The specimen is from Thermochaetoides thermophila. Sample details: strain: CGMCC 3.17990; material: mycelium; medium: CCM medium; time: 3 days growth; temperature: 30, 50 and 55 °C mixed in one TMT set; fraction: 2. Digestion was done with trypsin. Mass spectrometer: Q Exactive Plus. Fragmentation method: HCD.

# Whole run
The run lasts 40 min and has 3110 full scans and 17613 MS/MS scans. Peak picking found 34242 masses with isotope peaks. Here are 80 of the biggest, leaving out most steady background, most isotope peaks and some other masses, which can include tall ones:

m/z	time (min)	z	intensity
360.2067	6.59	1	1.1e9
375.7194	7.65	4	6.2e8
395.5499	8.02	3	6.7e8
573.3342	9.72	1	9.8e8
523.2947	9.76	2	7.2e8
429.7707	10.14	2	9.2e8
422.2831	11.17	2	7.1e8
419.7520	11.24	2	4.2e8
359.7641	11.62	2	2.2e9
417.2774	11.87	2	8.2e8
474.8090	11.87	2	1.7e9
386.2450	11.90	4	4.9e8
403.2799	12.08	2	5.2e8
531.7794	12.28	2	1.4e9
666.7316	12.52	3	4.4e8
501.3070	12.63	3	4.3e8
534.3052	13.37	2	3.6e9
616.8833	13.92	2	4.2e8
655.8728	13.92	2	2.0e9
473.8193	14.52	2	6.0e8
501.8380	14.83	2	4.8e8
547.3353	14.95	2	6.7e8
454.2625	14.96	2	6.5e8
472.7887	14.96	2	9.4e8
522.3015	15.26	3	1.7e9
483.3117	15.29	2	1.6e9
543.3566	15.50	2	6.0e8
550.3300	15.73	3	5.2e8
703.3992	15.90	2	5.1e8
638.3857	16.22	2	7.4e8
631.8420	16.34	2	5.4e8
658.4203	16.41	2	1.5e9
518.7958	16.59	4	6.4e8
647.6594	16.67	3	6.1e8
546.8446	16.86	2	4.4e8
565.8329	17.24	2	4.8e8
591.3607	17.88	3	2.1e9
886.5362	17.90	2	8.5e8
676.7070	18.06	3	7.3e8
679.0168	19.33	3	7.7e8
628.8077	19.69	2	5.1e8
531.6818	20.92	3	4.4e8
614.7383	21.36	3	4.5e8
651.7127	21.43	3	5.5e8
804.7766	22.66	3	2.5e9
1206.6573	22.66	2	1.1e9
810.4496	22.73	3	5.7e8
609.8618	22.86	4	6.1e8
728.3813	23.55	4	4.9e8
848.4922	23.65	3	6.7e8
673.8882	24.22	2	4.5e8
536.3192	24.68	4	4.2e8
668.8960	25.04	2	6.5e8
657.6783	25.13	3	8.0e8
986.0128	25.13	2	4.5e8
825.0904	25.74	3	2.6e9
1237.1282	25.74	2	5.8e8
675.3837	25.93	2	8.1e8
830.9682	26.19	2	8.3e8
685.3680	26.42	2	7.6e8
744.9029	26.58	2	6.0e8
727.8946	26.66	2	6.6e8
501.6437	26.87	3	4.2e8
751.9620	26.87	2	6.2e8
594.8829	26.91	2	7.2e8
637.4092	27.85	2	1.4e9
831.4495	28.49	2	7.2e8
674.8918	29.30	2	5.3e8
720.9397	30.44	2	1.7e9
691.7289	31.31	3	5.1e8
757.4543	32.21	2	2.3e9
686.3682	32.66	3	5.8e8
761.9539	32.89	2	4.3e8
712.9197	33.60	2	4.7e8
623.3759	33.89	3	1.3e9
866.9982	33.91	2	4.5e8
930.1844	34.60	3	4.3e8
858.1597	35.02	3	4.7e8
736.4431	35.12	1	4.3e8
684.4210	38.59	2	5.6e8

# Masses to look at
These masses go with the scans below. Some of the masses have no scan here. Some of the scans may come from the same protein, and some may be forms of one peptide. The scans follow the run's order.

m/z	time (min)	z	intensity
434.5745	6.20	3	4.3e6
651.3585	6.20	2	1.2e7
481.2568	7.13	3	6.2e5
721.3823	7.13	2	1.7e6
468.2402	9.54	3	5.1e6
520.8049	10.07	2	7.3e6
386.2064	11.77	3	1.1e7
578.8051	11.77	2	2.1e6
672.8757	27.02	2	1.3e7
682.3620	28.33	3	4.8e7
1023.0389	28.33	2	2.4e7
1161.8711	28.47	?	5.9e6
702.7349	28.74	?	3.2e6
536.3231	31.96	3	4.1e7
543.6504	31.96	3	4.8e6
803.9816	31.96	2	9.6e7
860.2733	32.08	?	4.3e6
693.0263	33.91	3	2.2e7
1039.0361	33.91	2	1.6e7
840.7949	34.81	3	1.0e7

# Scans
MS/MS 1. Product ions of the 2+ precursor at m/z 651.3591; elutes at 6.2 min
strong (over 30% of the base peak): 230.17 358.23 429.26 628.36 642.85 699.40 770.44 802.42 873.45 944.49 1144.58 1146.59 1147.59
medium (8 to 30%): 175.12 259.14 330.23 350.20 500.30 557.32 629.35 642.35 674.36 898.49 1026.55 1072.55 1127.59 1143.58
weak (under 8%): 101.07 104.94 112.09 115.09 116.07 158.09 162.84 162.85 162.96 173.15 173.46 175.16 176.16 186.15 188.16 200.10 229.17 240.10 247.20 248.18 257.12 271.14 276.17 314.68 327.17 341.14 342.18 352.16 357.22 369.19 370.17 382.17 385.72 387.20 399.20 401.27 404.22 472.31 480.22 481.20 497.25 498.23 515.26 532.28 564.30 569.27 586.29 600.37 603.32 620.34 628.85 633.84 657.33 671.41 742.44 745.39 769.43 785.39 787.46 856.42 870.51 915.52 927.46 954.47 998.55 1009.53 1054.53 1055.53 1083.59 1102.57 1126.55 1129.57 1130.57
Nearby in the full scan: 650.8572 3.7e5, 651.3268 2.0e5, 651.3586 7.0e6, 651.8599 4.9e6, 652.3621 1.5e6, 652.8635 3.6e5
Best candidate: (tmt)-QAAGAAAQQTR
Confidence: 0.99
Source protein: Nicotinate-nucleotide pyrophosphorylase [carboxylating] (CTHT_0014810, G0S1U1, Chaetomium thermophilum)
Explained peaks:
944.49: y10+
358.23: b1+
873.45: y9+
699.40: b6+
642.85: prec-NH3++
230.17: tag ion
770.44: b7+
802.42: y8+
628.36: b5+
429.26: b2+
898.49: b8+
175.12: y1+
500.30: b3+
330.23: a1+
642.35: prec-H2O++
557.32: b4+
1026.55: b9+
674.36: y6+
259.14: y2-NH3+
1127.59: b10+
745.39: y7+
401.27: a2+
603.32: y5+
158.09: y1-NH3+
387.20: y3-NH3+
200.10: AQ internal
276.17: y2+
472.31: a3+
600.37: a5+
532.28: y4+
404.22: y3+
515.26: y4-NH3+
271.14: AAQ internal
257.12: QQ internal
101.07: imm Q
112.09: imm R-NH3
785.39: y8-NH3+
927.46: y10-NH3+
671.41: a6+
586.29: y5-NH3+
1009.53: b9-NH3+
657.33: y6-NH3+
856.42: y9-NH3+
998.55: a9+
342.18: AAAQ internal
742.44: a7+
399.20: AAQQ internal

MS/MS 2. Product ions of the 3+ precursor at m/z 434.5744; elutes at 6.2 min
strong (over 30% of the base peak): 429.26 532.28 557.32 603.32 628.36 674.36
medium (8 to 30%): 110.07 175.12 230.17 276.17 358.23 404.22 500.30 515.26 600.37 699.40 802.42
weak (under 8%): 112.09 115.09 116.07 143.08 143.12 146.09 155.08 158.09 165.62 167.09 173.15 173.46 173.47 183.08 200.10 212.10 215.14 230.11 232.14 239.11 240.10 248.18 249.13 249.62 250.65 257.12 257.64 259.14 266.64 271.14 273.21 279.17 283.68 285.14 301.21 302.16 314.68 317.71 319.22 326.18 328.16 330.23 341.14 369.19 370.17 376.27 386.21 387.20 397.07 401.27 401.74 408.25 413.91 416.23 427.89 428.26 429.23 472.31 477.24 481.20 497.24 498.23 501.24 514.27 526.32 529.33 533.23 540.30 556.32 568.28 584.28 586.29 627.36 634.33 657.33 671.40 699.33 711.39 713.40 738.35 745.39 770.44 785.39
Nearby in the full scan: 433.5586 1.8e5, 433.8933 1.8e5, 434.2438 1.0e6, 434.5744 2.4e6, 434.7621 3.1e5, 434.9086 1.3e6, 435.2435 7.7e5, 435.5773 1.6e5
The same neutral mass as scan 1, at another charge and at about the same time. Recurring here: scan 1's y1+, y2+, y3+, y4+, y5+, y6+, y7+ and y8+.
Best candidate: (tmt)-QAAGAAAQQTR
Confidence: 0.99
Source protein: Nicotinate-nucleotide pyrophosphorylase [carboxylating] (CTHT_0014810, G0S1U1, Chaetomium thermophilum)
Explained peaks:
557.32: b4+
628.36: b5+
603.32: y5+
532.28: y4+
429.26: b2+
674.36: y6+
699.40: b6+
404.22: y3+
358.23: b1+
175.12: y1+
500.30: b3+
600.37: a5+
515.26: y4-NH3+
230.17: tag ion
802.42: y8+
276.17: y2+
200.10: AQ internal
115.09: AA-CO internal
586.29: y5-NH3+
143.08: AA internal
387.20: y3-NH3+
257.64: y4-H2O++
158.09: y1-NH3+
401.27: a2+
514.27: y4-H2O+
259.14: y2-NH3+
330.23: a1+
770.44: b7+
745.39: y7+
657.33: y6-NH3+
386.21: y3-H2O+
472.31: a3+
671.40: a6+
266.64: y4++
302.16: y5++
271.14: AAQ internal
529.33: a4+
112.09: imm R-NH3
257.12: QQ internal
212.10: QT-H2O internal
328.16: AQQ internal
785.39: y8-NH3+
540.30: b4-NH3+
230.11: QT internal

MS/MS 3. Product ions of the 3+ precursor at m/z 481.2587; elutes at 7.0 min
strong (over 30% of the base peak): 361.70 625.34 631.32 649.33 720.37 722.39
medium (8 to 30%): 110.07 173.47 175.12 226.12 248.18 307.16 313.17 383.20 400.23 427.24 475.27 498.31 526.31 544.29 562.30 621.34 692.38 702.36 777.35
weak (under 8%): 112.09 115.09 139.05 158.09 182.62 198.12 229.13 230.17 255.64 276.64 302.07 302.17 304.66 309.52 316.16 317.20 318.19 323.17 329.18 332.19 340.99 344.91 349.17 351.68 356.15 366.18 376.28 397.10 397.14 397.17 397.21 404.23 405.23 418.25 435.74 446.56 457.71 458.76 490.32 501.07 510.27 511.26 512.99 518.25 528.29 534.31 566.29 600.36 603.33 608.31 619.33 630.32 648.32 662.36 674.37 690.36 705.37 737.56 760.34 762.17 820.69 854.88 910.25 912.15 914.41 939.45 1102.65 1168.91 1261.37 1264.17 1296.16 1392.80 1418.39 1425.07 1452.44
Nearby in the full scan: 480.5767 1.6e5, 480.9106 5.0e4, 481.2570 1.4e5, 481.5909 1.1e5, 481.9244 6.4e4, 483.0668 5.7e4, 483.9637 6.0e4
Best candidate: (tmt)-STGSSAPPQPQR
Confidence: 0.99
Source protein: C3H1-type domain-containing protein (CTHT_0009160, G0S088, Chaetomium thermophilum)
Explained peaks:
625.34: y5+
722.39: y6+
649.33: b5+
720.37: b6+
361.70: y6++
631.32: b5-H2O+
400.23: y3+
692.38: a6+
313.17: y5++
562.30: b4+
621.34: a5+
175.12: y1+
544.29: b4-H2O+
383.20: y3-NH3+
475.27: b3+
702.36: b6-H2O+
226.12: PQ internal
230.17: tag ion
323.17: y9+++
528.29: y4+
534.31: a4+
418.25: b2+
317.20: b1+
511.26: y4-NH3+
608.31: y5-NH3+
705.37: y6-NH3+
304.66: y5-NH3++
198.12: PQ-CO internal
510.27: y4-H2O+
158.09: y1-NH3+
112.09: imm R-NH3

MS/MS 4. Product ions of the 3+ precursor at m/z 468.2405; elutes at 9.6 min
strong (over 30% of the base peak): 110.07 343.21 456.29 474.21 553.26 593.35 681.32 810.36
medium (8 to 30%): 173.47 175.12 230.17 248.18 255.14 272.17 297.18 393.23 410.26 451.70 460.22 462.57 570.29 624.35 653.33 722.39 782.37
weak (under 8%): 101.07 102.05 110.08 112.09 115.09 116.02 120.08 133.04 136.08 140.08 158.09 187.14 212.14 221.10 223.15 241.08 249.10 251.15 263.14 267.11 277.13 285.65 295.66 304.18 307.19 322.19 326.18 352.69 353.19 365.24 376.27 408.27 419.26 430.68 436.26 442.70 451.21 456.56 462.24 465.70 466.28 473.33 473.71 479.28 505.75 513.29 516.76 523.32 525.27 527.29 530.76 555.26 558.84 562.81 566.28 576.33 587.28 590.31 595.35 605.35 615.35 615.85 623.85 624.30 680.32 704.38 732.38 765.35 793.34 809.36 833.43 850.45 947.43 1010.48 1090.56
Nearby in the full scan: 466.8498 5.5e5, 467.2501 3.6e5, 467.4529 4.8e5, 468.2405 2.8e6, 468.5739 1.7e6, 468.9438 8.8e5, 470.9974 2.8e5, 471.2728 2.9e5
Best candidate: (tmt)-YC(cam)QEHLAPR
Confidence: 0.99
Source protein: glutaryl-CoA dehydrogenase (ETF) (CTHT_0016680, G0S2B8, Chaetomium thermophilum)
Explained peaks:
456.29: y4+
110.07: imm H
810.36: b4+
343.21: y3+
593.35: y5+
681.32: b3+
553.26: b2+
474.21: b5++
782.37: a4+
175.12: y1+
255.14: y2-NH3+
297.18: y5++
272.17: y2+
393.23: b1+
230.17: tag ion
653.33: a3+
722.39: y6+
462.57: prec-NH3+++
251.15: HL internal
326.18: y3-NH3+
136.08: imm Y
365.24: a1+
525.27: a2+
462.24: prec-H2O+++
505.75: y8++
793.34: b4-NH3+
465.70: b5-NH3++
850.45: y7+
102.05: imm E
133.04: imm C(cam)
1010.48: y8+
530.76: b6++
112.09: imm R-NH3
249.10: EH-H2O internal
223.15: HL-CO internal
704.38: y6-H2O+
947.43: b5+
322.19: HLA internal
267.11: EH internal
158.09: y1-NH3+
566.28: b7++
833.43: y7-NH3+
352.69: y6-H2O++
576.33: y5-NH3+
101.07: imm Q

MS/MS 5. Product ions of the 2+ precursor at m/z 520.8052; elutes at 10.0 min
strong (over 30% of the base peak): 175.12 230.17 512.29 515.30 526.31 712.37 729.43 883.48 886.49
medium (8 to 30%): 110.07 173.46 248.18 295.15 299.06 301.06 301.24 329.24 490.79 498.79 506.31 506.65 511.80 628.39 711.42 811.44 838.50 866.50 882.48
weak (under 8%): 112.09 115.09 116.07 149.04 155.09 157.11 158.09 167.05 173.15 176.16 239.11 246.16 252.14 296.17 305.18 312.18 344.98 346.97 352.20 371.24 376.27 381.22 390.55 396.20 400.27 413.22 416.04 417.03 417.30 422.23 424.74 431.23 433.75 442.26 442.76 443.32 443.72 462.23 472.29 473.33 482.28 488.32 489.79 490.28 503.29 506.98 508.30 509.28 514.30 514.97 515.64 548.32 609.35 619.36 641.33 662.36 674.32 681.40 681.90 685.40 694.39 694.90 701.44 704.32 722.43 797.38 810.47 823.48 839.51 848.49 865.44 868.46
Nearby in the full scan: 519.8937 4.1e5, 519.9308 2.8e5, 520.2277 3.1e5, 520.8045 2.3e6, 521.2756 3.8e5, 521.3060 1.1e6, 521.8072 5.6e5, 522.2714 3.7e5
Best candidate: (tmt)-VADITHR
Confidence: 0.99
Source protein: phosphoserine phosphatase (CTHT_0012220, G0S137, Chaetomium thermophilum)
Explained peaks:
515.30: b3+
526.31: y4+
175.12: y1+
729.43: b5+
512.29: prec-NH3++
230.17: tag ion
712.37: y6+
110.07: imm H
866.50: b6+
628.39: b4+
511.80: prec-H2O++
329.24: b1+
711.42: b5-H2O+
301.24: a1+
295.15: y2-NH3+
838.50: a6+
312.18: y2+
641.33: y5+
158.09: y1-NH3+
400.27: b2+
413.22: y3+
848.49: b6-H2O+
239.11: TH internal
701.44: a5+
396.20: y3-NH3+
112.09: imm R-NH3
433.75: b6++
157.11: y1-H2O+
509.28: y4-NH3+
352.20: ITH internal
424.74: b6-H2O++
508.30: y4-H2O+

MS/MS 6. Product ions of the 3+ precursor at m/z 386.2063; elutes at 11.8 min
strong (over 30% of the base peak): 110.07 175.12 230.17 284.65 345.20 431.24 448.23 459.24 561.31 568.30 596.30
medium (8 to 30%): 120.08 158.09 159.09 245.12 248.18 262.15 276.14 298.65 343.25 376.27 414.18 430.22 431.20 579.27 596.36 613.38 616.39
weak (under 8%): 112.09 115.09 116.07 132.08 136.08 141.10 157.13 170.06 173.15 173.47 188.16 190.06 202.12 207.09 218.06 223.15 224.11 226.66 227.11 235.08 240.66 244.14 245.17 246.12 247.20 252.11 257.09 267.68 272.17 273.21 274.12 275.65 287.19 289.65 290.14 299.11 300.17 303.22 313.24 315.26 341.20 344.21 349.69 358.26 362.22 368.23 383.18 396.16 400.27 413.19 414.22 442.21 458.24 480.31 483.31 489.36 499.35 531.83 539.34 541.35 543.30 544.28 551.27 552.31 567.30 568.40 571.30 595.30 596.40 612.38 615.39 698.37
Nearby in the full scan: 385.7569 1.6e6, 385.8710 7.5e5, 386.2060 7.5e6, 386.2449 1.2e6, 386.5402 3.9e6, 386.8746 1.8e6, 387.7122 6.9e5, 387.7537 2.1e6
Best candidate: (tmt)-DNHIWSR
Confidence: 0.99
Source protein: Nicotinate-nucleotide pyrophosphorylase [carboxylating] (CTHT_0014810, G0S1U1, Chaetomium thermophilum)
Explained peaks:
459.24: b2+
448.23: y3+
110.07: imm H
345.20: b1+
175.12: y1+
568.30: a3+
561.31: y4+
230.17: tag ion
596.30: b3+
431.24: a2+
262.15: y2+
159.09: imm W
579.27: b3-NH3+
245.12: y2-NH3+
430.22: y3-H2O+
158.09: y1-NH3+
431.20: y3-NH3+
298.65: b3++
290.14: b3-NH3++
272.17: IW-CO internal
112.09: imm R-NH3
274.12: WS internal
252.11: NH internal
551.27: NHIW internal
300.17: IW internal
289.65: b3-H2O++
349.69: y5++
442.21: b2-NH3+
543.30: y4-H2O+
224.11: NH-CO internal
698.37: y5+
246.12: WS-CO internal
544.28: y4-NH3+
244.14: y2-H2O+

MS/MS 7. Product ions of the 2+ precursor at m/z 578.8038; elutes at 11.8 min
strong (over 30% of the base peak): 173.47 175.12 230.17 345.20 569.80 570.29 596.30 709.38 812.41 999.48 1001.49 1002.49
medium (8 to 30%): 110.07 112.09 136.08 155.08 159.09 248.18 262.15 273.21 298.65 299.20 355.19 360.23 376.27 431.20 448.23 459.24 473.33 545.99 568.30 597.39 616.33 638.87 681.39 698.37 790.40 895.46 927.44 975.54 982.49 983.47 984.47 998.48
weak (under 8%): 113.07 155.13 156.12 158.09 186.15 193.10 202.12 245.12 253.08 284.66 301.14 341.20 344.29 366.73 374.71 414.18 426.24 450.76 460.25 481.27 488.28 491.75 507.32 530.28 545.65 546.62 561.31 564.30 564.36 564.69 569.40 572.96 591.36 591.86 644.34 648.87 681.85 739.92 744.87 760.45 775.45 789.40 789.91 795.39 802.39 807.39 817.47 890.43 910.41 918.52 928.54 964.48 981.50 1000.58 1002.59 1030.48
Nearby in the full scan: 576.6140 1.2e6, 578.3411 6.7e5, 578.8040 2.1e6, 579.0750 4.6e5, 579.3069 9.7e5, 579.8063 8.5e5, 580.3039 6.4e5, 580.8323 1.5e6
The same neutral mass as scan 6, in a different charge state and at about the same time. Shared peaks include scan 6's b1+, b2+, b3+, y1+, y2+, y3+, y4+ and y5+.
Best candidate: (tmt)-DNHIWSR
Confidence: 0.99
Source protein: Nicotinate-nucleotide pyrophosphorylase [carboxylating] (CTHT_0014810, G0S1U1, Chaetomium thermophilum)
Explained peaks:
596.30: b3+
812.41: y6+
175.12: y1+
709.38: b4+
230.17: tag ion
570.29: prec-NH3++
569.80: prec-H2O++
345.20: b1+
448.23: y3+
568.30: a3+
459.24: b2+
681.39: a4+
110.07: imm H
159.09: imm W
431.20: y3-NH3+
355.19: b4++
698.37: y5+
982.49: b6+
895.46: b5+
112.09: imm R-NH3
262.15: y2+
245.12: y2-NH3+
158.09: y1-NH3+
964.48: b6-H2O+
491.75: b6++
561.31: y4+
795.39: y6-NH3+

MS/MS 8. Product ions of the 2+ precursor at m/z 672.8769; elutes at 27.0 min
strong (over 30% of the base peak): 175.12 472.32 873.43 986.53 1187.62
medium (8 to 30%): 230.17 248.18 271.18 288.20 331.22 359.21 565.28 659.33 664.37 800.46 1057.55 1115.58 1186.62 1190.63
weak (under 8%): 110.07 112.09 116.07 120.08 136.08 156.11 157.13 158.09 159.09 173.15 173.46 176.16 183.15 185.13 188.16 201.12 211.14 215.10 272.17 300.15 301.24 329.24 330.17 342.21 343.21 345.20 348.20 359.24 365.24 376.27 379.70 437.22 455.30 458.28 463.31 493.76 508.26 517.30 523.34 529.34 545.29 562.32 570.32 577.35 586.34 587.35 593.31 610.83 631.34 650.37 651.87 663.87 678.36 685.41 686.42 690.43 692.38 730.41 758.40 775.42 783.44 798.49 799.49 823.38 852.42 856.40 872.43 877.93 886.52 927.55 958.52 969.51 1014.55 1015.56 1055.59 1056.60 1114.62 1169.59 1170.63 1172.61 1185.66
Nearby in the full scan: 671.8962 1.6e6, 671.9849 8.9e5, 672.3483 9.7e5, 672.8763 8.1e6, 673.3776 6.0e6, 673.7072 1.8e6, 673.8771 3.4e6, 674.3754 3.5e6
Best candidate: (tmt)-EWNVDIALR
Confidence: 0.99
Source protein: phosphoserine phosphatase (CTHT_0012220, G0S137, Chaetomium thermophilum)
Explained peaks:
873.43: b5+
472.32: y4+
175.12: y1+
230.17: tag ion
1057.55: b7+
359.21: b1+
659.33: b3+
664.37: prec-NH3++
331.22: a1+
271.18: y2-NH3+
800.46: y7+
288.20: y2+
758.40: b4+
1170.63: b8+
545.29: b2+
342.21: y3-NH3+
663.87: prec-H2O++
686.42: y6+
158.09: y1-NH3+
587.35: y5+
359.24: y3+
730.41: a4+
185.13: IA internal
517.30: a2+
783.44: y7-NH3+
157.13: IA-CO internal
856.40: b5-NH3+
455.30: y4-NH3+
112.09: imm R-NH3
631.34: a3+
159.09: imm W
215.10: VD internal
300.15: DIA internal
570.32: y5-NH3+
969.51: y8-NH3+
Likely also present: (tmt)-VEQVLQEIR (2+, m/z 671.90): b2+ 458.28, b3+ 586.34, b4+ 685.41, b5+ 798.49, y8+ 1014.55, b7+ 1055.59

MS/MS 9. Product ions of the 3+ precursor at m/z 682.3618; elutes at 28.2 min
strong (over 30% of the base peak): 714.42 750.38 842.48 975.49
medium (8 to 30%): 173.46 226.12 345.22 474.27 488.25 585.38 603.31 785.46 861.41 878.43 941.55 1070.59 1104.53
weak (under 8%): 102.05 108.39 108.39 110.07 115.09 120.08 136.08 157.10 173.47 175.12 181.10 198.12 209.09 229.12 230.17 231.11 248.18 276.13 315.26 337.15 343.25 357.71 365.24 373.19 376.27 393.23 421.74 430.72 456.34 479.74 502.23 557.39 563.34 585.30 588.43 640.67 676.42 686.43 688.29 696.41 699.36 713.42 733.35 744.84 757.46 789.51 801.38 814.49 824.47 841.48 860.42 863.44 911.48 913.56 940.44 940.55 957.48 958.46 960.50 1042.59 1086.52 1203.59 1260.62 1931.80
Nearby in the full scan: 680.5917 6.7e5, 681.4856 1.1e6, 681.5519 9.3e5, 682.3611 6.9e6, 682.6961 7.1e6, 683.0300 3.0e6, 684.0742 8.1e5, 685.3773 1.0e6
Best candidate: (tmt)-LLEEAGVEPQFEEGIR
Confidence: 0.99
Source protein: Nicotinate-nucleotide pyrophosphorylase [carboxylating] (CTHT_0014810, G0S1U1, Chaetomium thermophilum)
Explained peaks:
842.48: b6+
975.49: y8+
750.38: y6+
714.42: b4+
941.55: b7+
1070.59: b8+
785.46: b5+
488.25: y8++
878.43: y7+
585.38: b3+
1104.53: y9+
226.12: PQ internal
603.31: y5+
345.22: y3+
474.27: y4+
861.41: y7-NH3+
1086.52: y9-H2O+
913.56: a7+
175.12: y1+
456.34: b2+
343.25: b1+
230.17: tag ion
824.47: b6-H2O+
198.12: PQ-CO internal
686.43: a4+
696.41: b4-H2O+
958.46: y8-NH3+
479.74: y8-NH3++
430.72: y7-H2O++
157.10: GV internal
860.42: y7-H2O+
1042.59: a8+
373.19: PQF internal
120.08: imm F
757.46: a5+
229.12: VE internal
502.23: EPQF internal
585.30: y5-H2O+
957.48: y8-H2O+
315.26: a1+
814.49: a6+
1260.62: y11+
557.39: a3+
1203.59: y10+
276.13: QF internal
733.35: y6-NH3+
102.05: imm E
688.29: PQFEEG internal

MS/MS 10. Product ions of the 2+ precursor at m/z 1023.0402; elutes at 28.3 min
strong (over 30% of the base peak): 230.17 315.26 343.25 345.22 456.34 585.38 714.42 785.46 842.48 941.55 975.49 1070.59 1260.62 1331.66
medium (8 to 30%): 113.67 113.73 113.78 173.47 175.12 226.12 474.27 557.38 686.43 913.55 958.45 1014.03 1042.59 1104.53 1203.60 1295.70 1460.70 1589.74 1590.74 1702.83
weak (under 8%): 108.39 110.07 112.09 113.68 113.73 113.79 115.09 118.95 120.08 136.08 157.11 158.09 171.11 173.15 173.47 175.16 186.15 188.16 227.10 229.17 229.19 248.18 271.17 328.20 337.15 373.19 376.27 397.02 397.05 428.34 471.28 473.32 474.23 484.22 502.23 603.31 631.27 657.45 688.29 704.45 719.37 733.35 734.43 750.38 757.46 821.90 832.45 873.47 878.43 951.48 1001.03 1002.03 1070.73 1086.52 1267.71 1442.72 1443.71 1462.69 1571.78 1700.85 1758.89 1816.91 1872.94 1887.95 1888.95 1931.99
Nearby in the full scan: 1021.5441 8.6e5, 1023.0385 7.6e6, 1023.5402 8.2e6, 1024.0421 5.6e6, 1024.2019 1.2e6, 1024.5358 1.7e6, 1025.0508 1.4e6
The same neutral mass as scan 9, in a different charge state and at about the same time. The peaks in common include scan 9's y4+, y5+, y6+, y7+, y8+, y9+, y10+ and y11+.
Best candidate: (tmt)-LLEEAGVEPQFEEGIR
Confidence: 0.99
Source protein: Nicotinate-nucleotide pyrophosphorylase [carboxylating] (CTHT_0014810, G0S1U1, Chaetomium thermophilum)
Explained peaks:
975.49: y8+
1070.59: b8+
230.17: tag ion
343.25: b1+
714.42: b4+
585.38: b3+
842.48: b6+
456.34: b2+
941.55: b7+
345.22: y3+
1260.62: y11+
785.46: b5+
315.26: a1+
1331.66: y12+
1460.70: y13+
175.12: y1+
1104.53: y9+
474.27: y4+
1014.03: prec-H2O++
1590.74: y14+ isotope
1589.74: y14+
686.43: a4+
1702.83: y15+
913.55: a7+
1295.70: b10+
226.12: PQ internal
1203.60: y10+
557.38: a3+
1042.59: a8+
958.45: y8-NH3+
750.38: y6+
428.34: a2+
502.23: EPQF internal
158.09: y1-NH3+
631.27: PQFEE internal
1086.52: y9-H2O+
328.20: y3-NH3+
603.31: y5+
757.46: a5+
373.19: PQF internal
120.08: imm F
1700.85: b13+
688.29: PQFEEG internal
733.35: y6-NH3+
271.17: y2-NH3+
157.11: y1-H2O+
227.10: EP internal
878.43: y7+
1267.71: a10+
112.09: imm R-NH3
171.11: GI internal

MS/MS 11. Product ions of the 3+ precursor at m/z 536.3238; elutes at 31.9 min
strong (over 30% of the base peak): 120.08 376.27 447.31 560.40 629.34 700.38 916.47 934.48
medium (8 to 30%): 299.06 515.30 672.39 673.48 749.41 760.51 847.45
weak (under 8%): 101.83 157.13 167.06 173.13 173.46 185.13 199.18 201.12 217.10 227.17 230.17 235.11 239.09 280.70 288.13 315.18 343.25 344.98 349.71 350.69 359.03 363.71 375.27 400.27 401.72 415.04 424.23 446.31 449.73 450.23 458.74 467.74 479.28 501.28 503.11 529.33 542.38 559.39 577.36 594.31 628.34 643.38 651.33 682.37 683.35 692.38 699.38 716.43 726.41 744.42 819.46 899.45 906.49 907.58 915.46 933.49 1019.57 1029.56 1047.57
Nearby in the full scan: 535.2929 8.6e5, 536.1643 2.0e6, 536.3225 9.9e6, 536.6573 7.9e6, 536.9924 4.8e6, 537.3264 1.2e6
Best candidate: (tmt)-GLDNAFSILAK(tmt)
Confidence: 0.99
Source protein: hydroxymethylglutaryl-CoA lyase (CTHT_0015700, G0S221, Chaetomium thermophilum)
Explained peaks:
447.31: y2+
700.38: b5+
560.40: y3+
916.47: b7-H2O+
629.34: b4+
376.27: y1+
120.08: imm F
934.48: b7+
760.51: y5+
847.45: b6+
515.30: b3+
672.39: a5+
673.48: y4+
230.17: tag ion
1047.57: b8+
217.10: FS-H2O internal
173.13: SI-CO internal
819.46: a6+
1029.56: b8-H2O+
906.49: a7+
400.27: b2+
201.12: SI internal
199.18: IL-CO internal
235.11: FS internal
1019.57: a8+
682.37: b5-H2O+
907.58: y6+
280.70: y3++
157.13: LA-CO internal
227.17: IL internal
683.35: b5-NH3+
542.38: y3-H2O+
185.13: LA internal

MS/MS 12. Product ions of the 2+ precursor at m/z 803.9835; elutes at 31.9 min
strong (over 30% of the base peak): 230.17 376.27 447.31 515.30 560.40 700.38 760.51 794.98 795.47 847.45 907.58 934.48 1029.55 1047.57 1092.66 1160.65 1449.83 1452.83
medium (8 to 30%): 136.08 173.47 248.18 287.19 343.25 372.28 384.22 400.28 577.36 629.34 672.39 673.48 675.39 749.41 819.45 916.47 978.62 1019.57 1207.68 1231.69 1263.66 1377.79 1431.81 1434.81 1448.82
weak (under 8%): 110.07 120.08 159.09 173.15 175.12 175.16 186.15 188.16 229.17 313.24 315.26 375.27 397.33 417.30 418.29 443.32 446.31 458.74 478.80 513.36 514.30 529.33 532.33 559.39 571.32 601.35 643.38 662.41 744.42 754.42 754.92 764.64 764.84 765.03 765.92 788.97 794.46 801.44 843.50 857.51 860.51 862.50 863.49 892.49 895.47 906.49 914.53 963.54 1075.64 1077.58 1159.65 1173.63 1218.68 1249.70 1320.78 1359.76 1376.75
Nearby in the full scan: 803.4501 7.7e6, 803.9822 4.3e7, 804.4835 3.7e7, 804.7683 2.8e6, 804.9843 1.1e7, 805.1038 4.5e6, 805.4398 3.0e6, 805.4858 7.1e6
The same neutral mass as scan 11, in a different charge state and at about the same time. Shared peaks include scan 11's b7+, b8+, y1+, y2+, y3+, y4+, y5+ and y6+.
Best candidate: (tmt)-GLDNAFSILAK(tmt)
Confidence: 0.99
Source protein: hydroxymethylglutaryl-CoA lyase (CTHT_0015700, G0S221, Chaetomium thermophilum)
Explained peaks:
515.30: b3+
230.17: tag ion
376.27: y1+
795.47: prec-NH3++
1092.66: y8+
447.31: y2+
934.48: b7+
560.40: y3+
760.51: y5+
1160.65: b9+
700.38: b5+
1047.57: b8+
847.45: b6+
907.58: y6+
1029.55: b8-H2O+
794.98: prec-H2O++
629.34: b4+
1231.69: b10+
673.48: y4+
1207.68: y9+
978.62: y7+
287.19: b1+
400.28: b2+
372.28: a2+
672.39: a5+
916.47: b7-H2O+
819.45: a6+
1019.57: a8+
1320.78: y10+
120.08: imm F
906.49: a7+
601.35: a4+
1075.64: y8-NH3+

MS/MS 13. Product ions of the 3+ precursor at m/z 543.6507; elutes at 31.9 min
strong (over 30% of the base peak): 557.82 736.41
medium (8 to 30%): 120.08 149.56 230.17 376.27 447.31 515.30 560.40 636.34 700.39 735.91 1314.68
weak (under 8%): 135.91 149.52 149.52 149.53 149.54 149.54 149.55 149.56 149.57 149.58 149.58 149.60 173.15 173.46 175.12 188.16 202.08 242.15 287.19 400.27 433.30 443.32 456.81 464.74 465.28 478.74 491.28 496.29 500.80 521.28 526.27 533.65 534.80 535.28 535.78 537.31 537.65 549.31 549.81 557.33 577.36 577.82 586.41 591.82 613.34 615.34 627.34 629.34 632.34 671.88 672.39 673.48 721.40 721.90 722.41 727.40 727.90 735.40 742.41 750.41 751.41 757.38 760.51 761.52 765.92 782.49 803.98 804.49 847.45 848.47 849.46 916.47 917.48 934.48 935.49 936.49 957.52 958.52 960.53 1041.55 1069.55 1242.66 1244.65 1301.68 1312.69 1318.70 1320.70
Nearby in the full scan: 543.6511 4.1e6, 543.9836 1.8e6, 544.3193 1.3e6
Best candidate: no peptide assigned

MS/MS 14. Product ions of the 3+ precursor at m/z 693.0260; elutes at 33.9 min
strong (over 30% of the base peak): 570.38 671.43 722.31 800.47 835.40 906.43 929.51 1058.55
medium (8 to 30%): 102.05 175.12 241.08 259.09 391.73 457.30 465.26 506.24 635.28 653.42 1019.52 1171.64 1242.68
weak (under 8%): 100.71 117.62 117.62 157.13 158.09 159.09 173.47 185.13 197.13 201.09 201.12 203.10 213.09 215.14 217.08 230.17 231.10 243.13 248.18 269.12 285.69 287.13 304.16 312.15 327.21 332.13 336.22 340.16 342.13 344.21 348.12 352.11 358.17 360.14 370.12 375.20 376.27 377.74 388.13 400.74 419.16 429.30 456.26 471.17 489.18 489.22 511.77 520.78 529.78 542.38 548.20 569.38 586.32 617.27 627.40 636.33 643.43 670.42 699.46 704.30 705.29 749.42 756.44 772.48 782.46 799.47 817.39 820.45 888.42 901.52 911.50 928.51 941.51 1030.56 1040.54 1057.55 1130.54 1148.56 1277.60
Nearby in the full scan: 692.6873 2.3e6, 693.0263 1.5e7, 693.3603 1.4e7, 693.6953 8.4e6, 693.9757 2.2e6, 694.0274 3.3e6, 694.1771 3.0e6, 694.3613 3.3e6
Best candidate: (tmt)-NLLTEEELAISEMAER
Confidence: 0.99
Source protein: glutaryl-CoA dehydrogenase (ETF) (CTHT_0016680, G0S2B8, Chaetomium thermophilum)
Explained peaks:
722.31: y6+
1058.55: b7+
835.40: y7+
906.43: y8+
800.47: b5+
929.51: b6+
570.38: b3+
671.43: b4+
635.28: y5+
506.24: y4+
259.09: EE internal
457.30: b2+
175.12: y1+
1019.52: y9+
102.05: imm E
653.42: b4-H2O+
1242.68: b9+
241.08: EE-H2O internal
1171.64: b8+
375.20: y3+
1030.56: a7+
231.10: TE internal
360.14: TEE internal
344.21: b1+
157.13: LA-CO internal
782.46: b5-H2O+
1148.56: y10+
304.16: y2+
1040.54: b7-H2O+
358.17: y3-NH3+
370.12: EEE-H2O internal
901.52: a6+
185.13: LA internal
388.13: EEE internal
772.48: a5+
213.09: TE-H2O internal
817.39: y7-H2O+
429.30: a2+
704.30: y6-H2O+
348.12: SEM internal
617.27: y5-H2O+
217.08: SE internal
287.13: y2-NH3+
888.42: y8-H2O+
419.16: SEMA internal
705.29: y6-NH3+
215.14: LT internal
158.09: y1-NH3+
1277.60: y11+
230.17: tag ion
201.09: AE internal
542.38: a3+
243.13: EL internal
332.13: EMA internal
342.13: TEE-H2O internal
911.50: b6-H2O+
201.12: IS internal
203.10: TE-CO internal
643.43: a4+
197.13: LT-H2O internal

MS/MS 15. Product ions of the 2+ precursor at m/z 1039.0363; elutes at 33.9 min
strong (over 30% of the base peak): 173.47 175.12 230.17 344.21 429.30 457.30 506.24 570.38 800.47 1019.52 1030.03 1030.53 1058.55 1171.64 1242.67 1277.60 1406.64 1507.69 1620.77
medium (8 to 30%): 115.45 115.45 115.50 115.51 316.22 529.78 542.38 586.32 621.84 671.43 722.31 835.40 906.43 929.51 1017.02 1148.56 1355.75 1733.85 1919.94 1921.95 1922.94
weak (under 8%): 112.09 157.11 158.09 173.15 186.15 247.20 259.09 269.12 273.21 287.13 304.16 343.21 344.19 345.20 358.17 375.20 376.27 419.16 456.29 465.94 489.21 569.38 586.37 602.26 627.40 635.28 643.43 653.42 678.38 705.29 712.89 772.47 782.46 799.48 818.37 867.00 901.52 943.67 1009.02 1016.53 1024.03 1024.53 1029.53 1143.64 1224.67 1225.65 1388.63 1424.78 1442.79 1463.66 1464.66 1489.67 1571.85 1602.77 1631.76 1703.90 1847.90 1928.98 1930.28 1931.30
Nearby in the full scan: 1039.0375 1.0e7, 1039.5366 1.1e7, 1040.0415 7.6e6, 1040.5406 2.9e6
Same neutral mass as scan 14, at another charge and at about the same time. Shared peaks include scan 14's y4+, y5+, y6+, y7+, y8+, y9+, y10+ and y11+.
Best candidate: (tmt)-NLLTEEELAISEMAER
Confidence: 0.99
Source protein: glutaryl-CoA dehydrogenase (ETF) (CTHT_0016680, G0S2B8, Chaetomium thermophilum)
Explained peaks:
1030.53: prec-NH3++
457.30: b2+
344.21: b1+
570.38: b3+
1507.69: y13+
1058.55: b7+
230.17: tag ion
1242.67: b9+
175.12: y1+
429.30: a2+
1030.03: prec-H2O++
1277.60: y11+
1620.77: y14+
1019.52: y9+
1171.64: b8+
1406.64: y12+
800.47: b5+
506.24: y4+
1148.56: y10+
671.43: b4+
929.51: b6+
722.31: y6+
906.43: y8+
316.22: a1+
835.40: y7+
1733.85: y15+
1355.75: b10+
542.38: a3+
782.46: b5-H2O+
901.52: a6+
772.47: a5+
375.20: y3+
287.13: y2-NH3+
358.17: y3-NH3+
635.28: y5+
158.09: y1-NH3+
1489.67: y13-H2O+
1225.65: b9-NH3+
1143.64: a8+
1442.79: b11+
653.42: b4-H2O+
1424.78: b11-H2O+
419.16: SEMA internal
304.16: y2+
489.21: y4-NH3+
643.43: a4+
1388.63: y12-H2O+
259.09: EE internal
818.37: y7-NH3+
705.29: y6-NH3+
112.09: imm R-NH3
1224.67: b9-H2O+
1602.77: y14-H2O+
157.11: y1-H2O+

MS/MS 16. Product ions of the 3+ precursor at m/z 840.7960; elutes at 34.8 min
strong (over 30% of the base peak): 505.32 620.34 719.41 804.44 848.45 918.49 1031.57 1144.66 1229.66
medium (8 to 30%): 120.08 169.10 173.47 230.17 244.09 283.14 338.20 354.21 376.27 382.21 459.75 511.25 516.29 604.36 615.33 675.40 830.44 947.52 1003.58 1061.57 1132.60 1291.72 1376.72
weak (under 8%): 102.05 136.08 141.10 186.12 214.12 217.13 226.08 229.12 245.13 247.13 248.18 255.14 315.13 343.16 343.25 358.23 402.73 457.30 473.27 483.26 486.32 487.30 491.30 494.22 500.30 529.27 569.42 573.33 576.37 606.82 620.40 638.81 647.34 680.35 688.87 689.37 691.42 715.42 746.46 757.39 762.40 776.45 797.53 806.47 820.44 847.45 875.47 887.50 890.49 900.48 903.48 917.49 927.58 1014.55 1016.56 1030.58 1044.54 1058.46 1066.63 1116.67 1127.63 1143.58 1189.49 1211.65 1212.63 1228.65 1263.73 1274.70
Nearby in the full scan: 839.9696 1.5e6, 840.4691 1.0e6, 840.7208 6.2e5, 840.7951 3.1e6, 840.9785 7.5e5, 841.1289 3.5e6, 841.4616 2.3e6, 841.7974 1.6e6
Best candidate: (tmt)-LNFAENLLFPANVEVDEK(tmt)
Confidence: 0.99
Source protein: Acetoacetate-CoA ligase-like protein (CTHT_0026510, G0S6K2, Chaetomium thermophilum)
Explained peaks:
918.49: b6+
1031.57: b7+
1229.66: y9+
848.45: y5+
1144.66: b8+
620.34: y3+
719.41: y4+
804.44: b5+
505.32: y2+
675.40: b4+
283.14: PAN internal
376.27: y1+
1291.72: b9+
120.08: imm F
1061.57: y7+
230.17: tag ion
615.33: y9++
604.36: b3+
947.52: y6+
382.21: PANV internal
1132.60: y8+
169.10: PA internal
1003.58: a7+
1376.72: y10+
244.09: EN internal
830.44: y5-H2O+
511.25: PANVE internal
1212.63: y9-NH3+
457.30: b2+
890.49: a6+
226.08: EN-H2O internal
1263.73: a9+
186.12: NV-CO internal
141.10: PA-CO internal
689.37: y10++ isotope
343.25: b1+
688.87: y10++
1127.63: b8-NH3+
606.82: y9-NH3++
214.12: NV internal
1044.54: y7-NH3+
229.12: VE internal
487.30: y2-H2O+
1211.65: y9-H2O+
343.16: NVE internal
680.35: y10-NH3++
776.45: a5+
102.05: imm E
1014.55: b7-NH3+
217.13: FP-CO internal
1274.70: b9-NH3+
315.13: AEN internal
576.37: a3+
900.48: b6-H2O+
245.13: FP internal

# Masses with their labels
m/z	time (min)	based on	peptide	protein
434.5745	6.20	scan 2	(tmt)-QAAGAAAQQTR	Nicotinate-nucleotide pyrophosphorylase [carboxylating] (G0S1U1)
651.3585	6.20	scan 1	(tmt)-QAAGAAAQQTR	Nicotinate-nucleotide pyrophosphorylase [carboxylating] (G0S1U1)
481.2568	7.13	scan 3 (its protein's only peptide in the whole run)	(tmt)-STGSSAPPQPQR	C3H1-type domain-containing protein (G0S088) (rests on one peptide)
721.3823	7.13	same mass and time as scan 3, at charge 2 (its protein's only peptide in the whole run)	(tmt)-STGSSAPPQPQR	C3H1-type domain-containing protein (G0S088) (rests on one peptide)
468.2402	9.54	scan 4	(tmt)-YC(cam)QEHLAPR	glutaryl-CoA dehydrogenase (ETF) (G0S2B8)
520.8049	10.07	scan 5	(tmt)-VADITHR	phosphoserine phosphatase (G0S137)
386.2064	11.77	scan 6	(tmt)-DNHIWSR	Nicotinate-nucleotide pyrophosphorylase [carboxylating] (G0S1U1)
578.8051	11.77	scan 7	(tmt)-DNHIWSR	Nicotinate-nucleotide pyrophosphorylase [carboxylating] (G0S1U1)
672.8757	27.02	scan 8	(tmt)-EWNVDIALR	phosphoserine phosphatase (G0S137)
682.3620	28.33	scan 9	(tmt)-LLEEAGVEPQFEEGIR	Nicotinate-nucleotide pyrophosphorylase [carboxylating] (G0S1U1)
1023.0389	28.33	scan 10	(tmt)-LLEEAGVEPQFEEGIR	Nicotinate-nucleotide pyrophosphorylase [carboxylating] (G0S1U1)
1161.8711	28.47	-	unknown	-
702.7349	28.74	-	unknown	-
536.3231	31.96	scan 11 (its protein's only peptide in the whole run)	(tmt)-GLDNAFSILAK(tmt)	hydroxymethylglutaryl-CoA lyase (G0S221) (rests on one peptide)
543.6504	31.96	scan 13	unknown	-
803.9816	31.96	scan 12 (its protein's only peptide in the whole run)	(tmt)-GLDNAFSILAK(tmt)	hydroxymethylglutaryl-CoA lyase (G0S221) (rests on one peptide)
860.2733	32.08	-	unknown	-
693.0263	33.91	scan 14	(tmt)-NLLTEEELAISEMAER	glutaryl-CoA dehydrogenase (ETF) (G0S2B8)
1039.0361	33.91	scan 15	(tmt)-NLLTEEELAISEMAER	glutaryl-CoA dehydrogenase (ETF) (G0S2B8)
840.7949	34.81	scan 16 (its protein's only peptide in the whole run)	(tmt)-LNFAENLLFPANVEVDEK(tmt)	Acetoacetate-CoA ligase-like protein (G0S6K2) (rests on one peptide)

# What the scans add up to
- Scans 1, 2, 6, 7, 9 and 10: 3 peptides of Nicotinate-nucleotide pyrophosphorylase [carboxylating] (CTHT_0014810, G0S1U1, Chaetomium thermophilum). These scans cover residues 127-142, 505-515 and 1067-1073 of its 1194 residues.
- Scans 4, 14 and 15: 2 peptides of glutaryl-CoA dehydrogenase (ETF) (CTHT_0016680, G0S2B8, Chaetomium thermophilum). These scans cover residues 45-69 of its 428 residues.
- Scans 5 and 8: 2 peptides of phosphoserine phosphatase (CTHT_0012220, G0S137, Chaetomium thermophilum). These scans cover residues 248-256 and 299-305 of its 488 residues.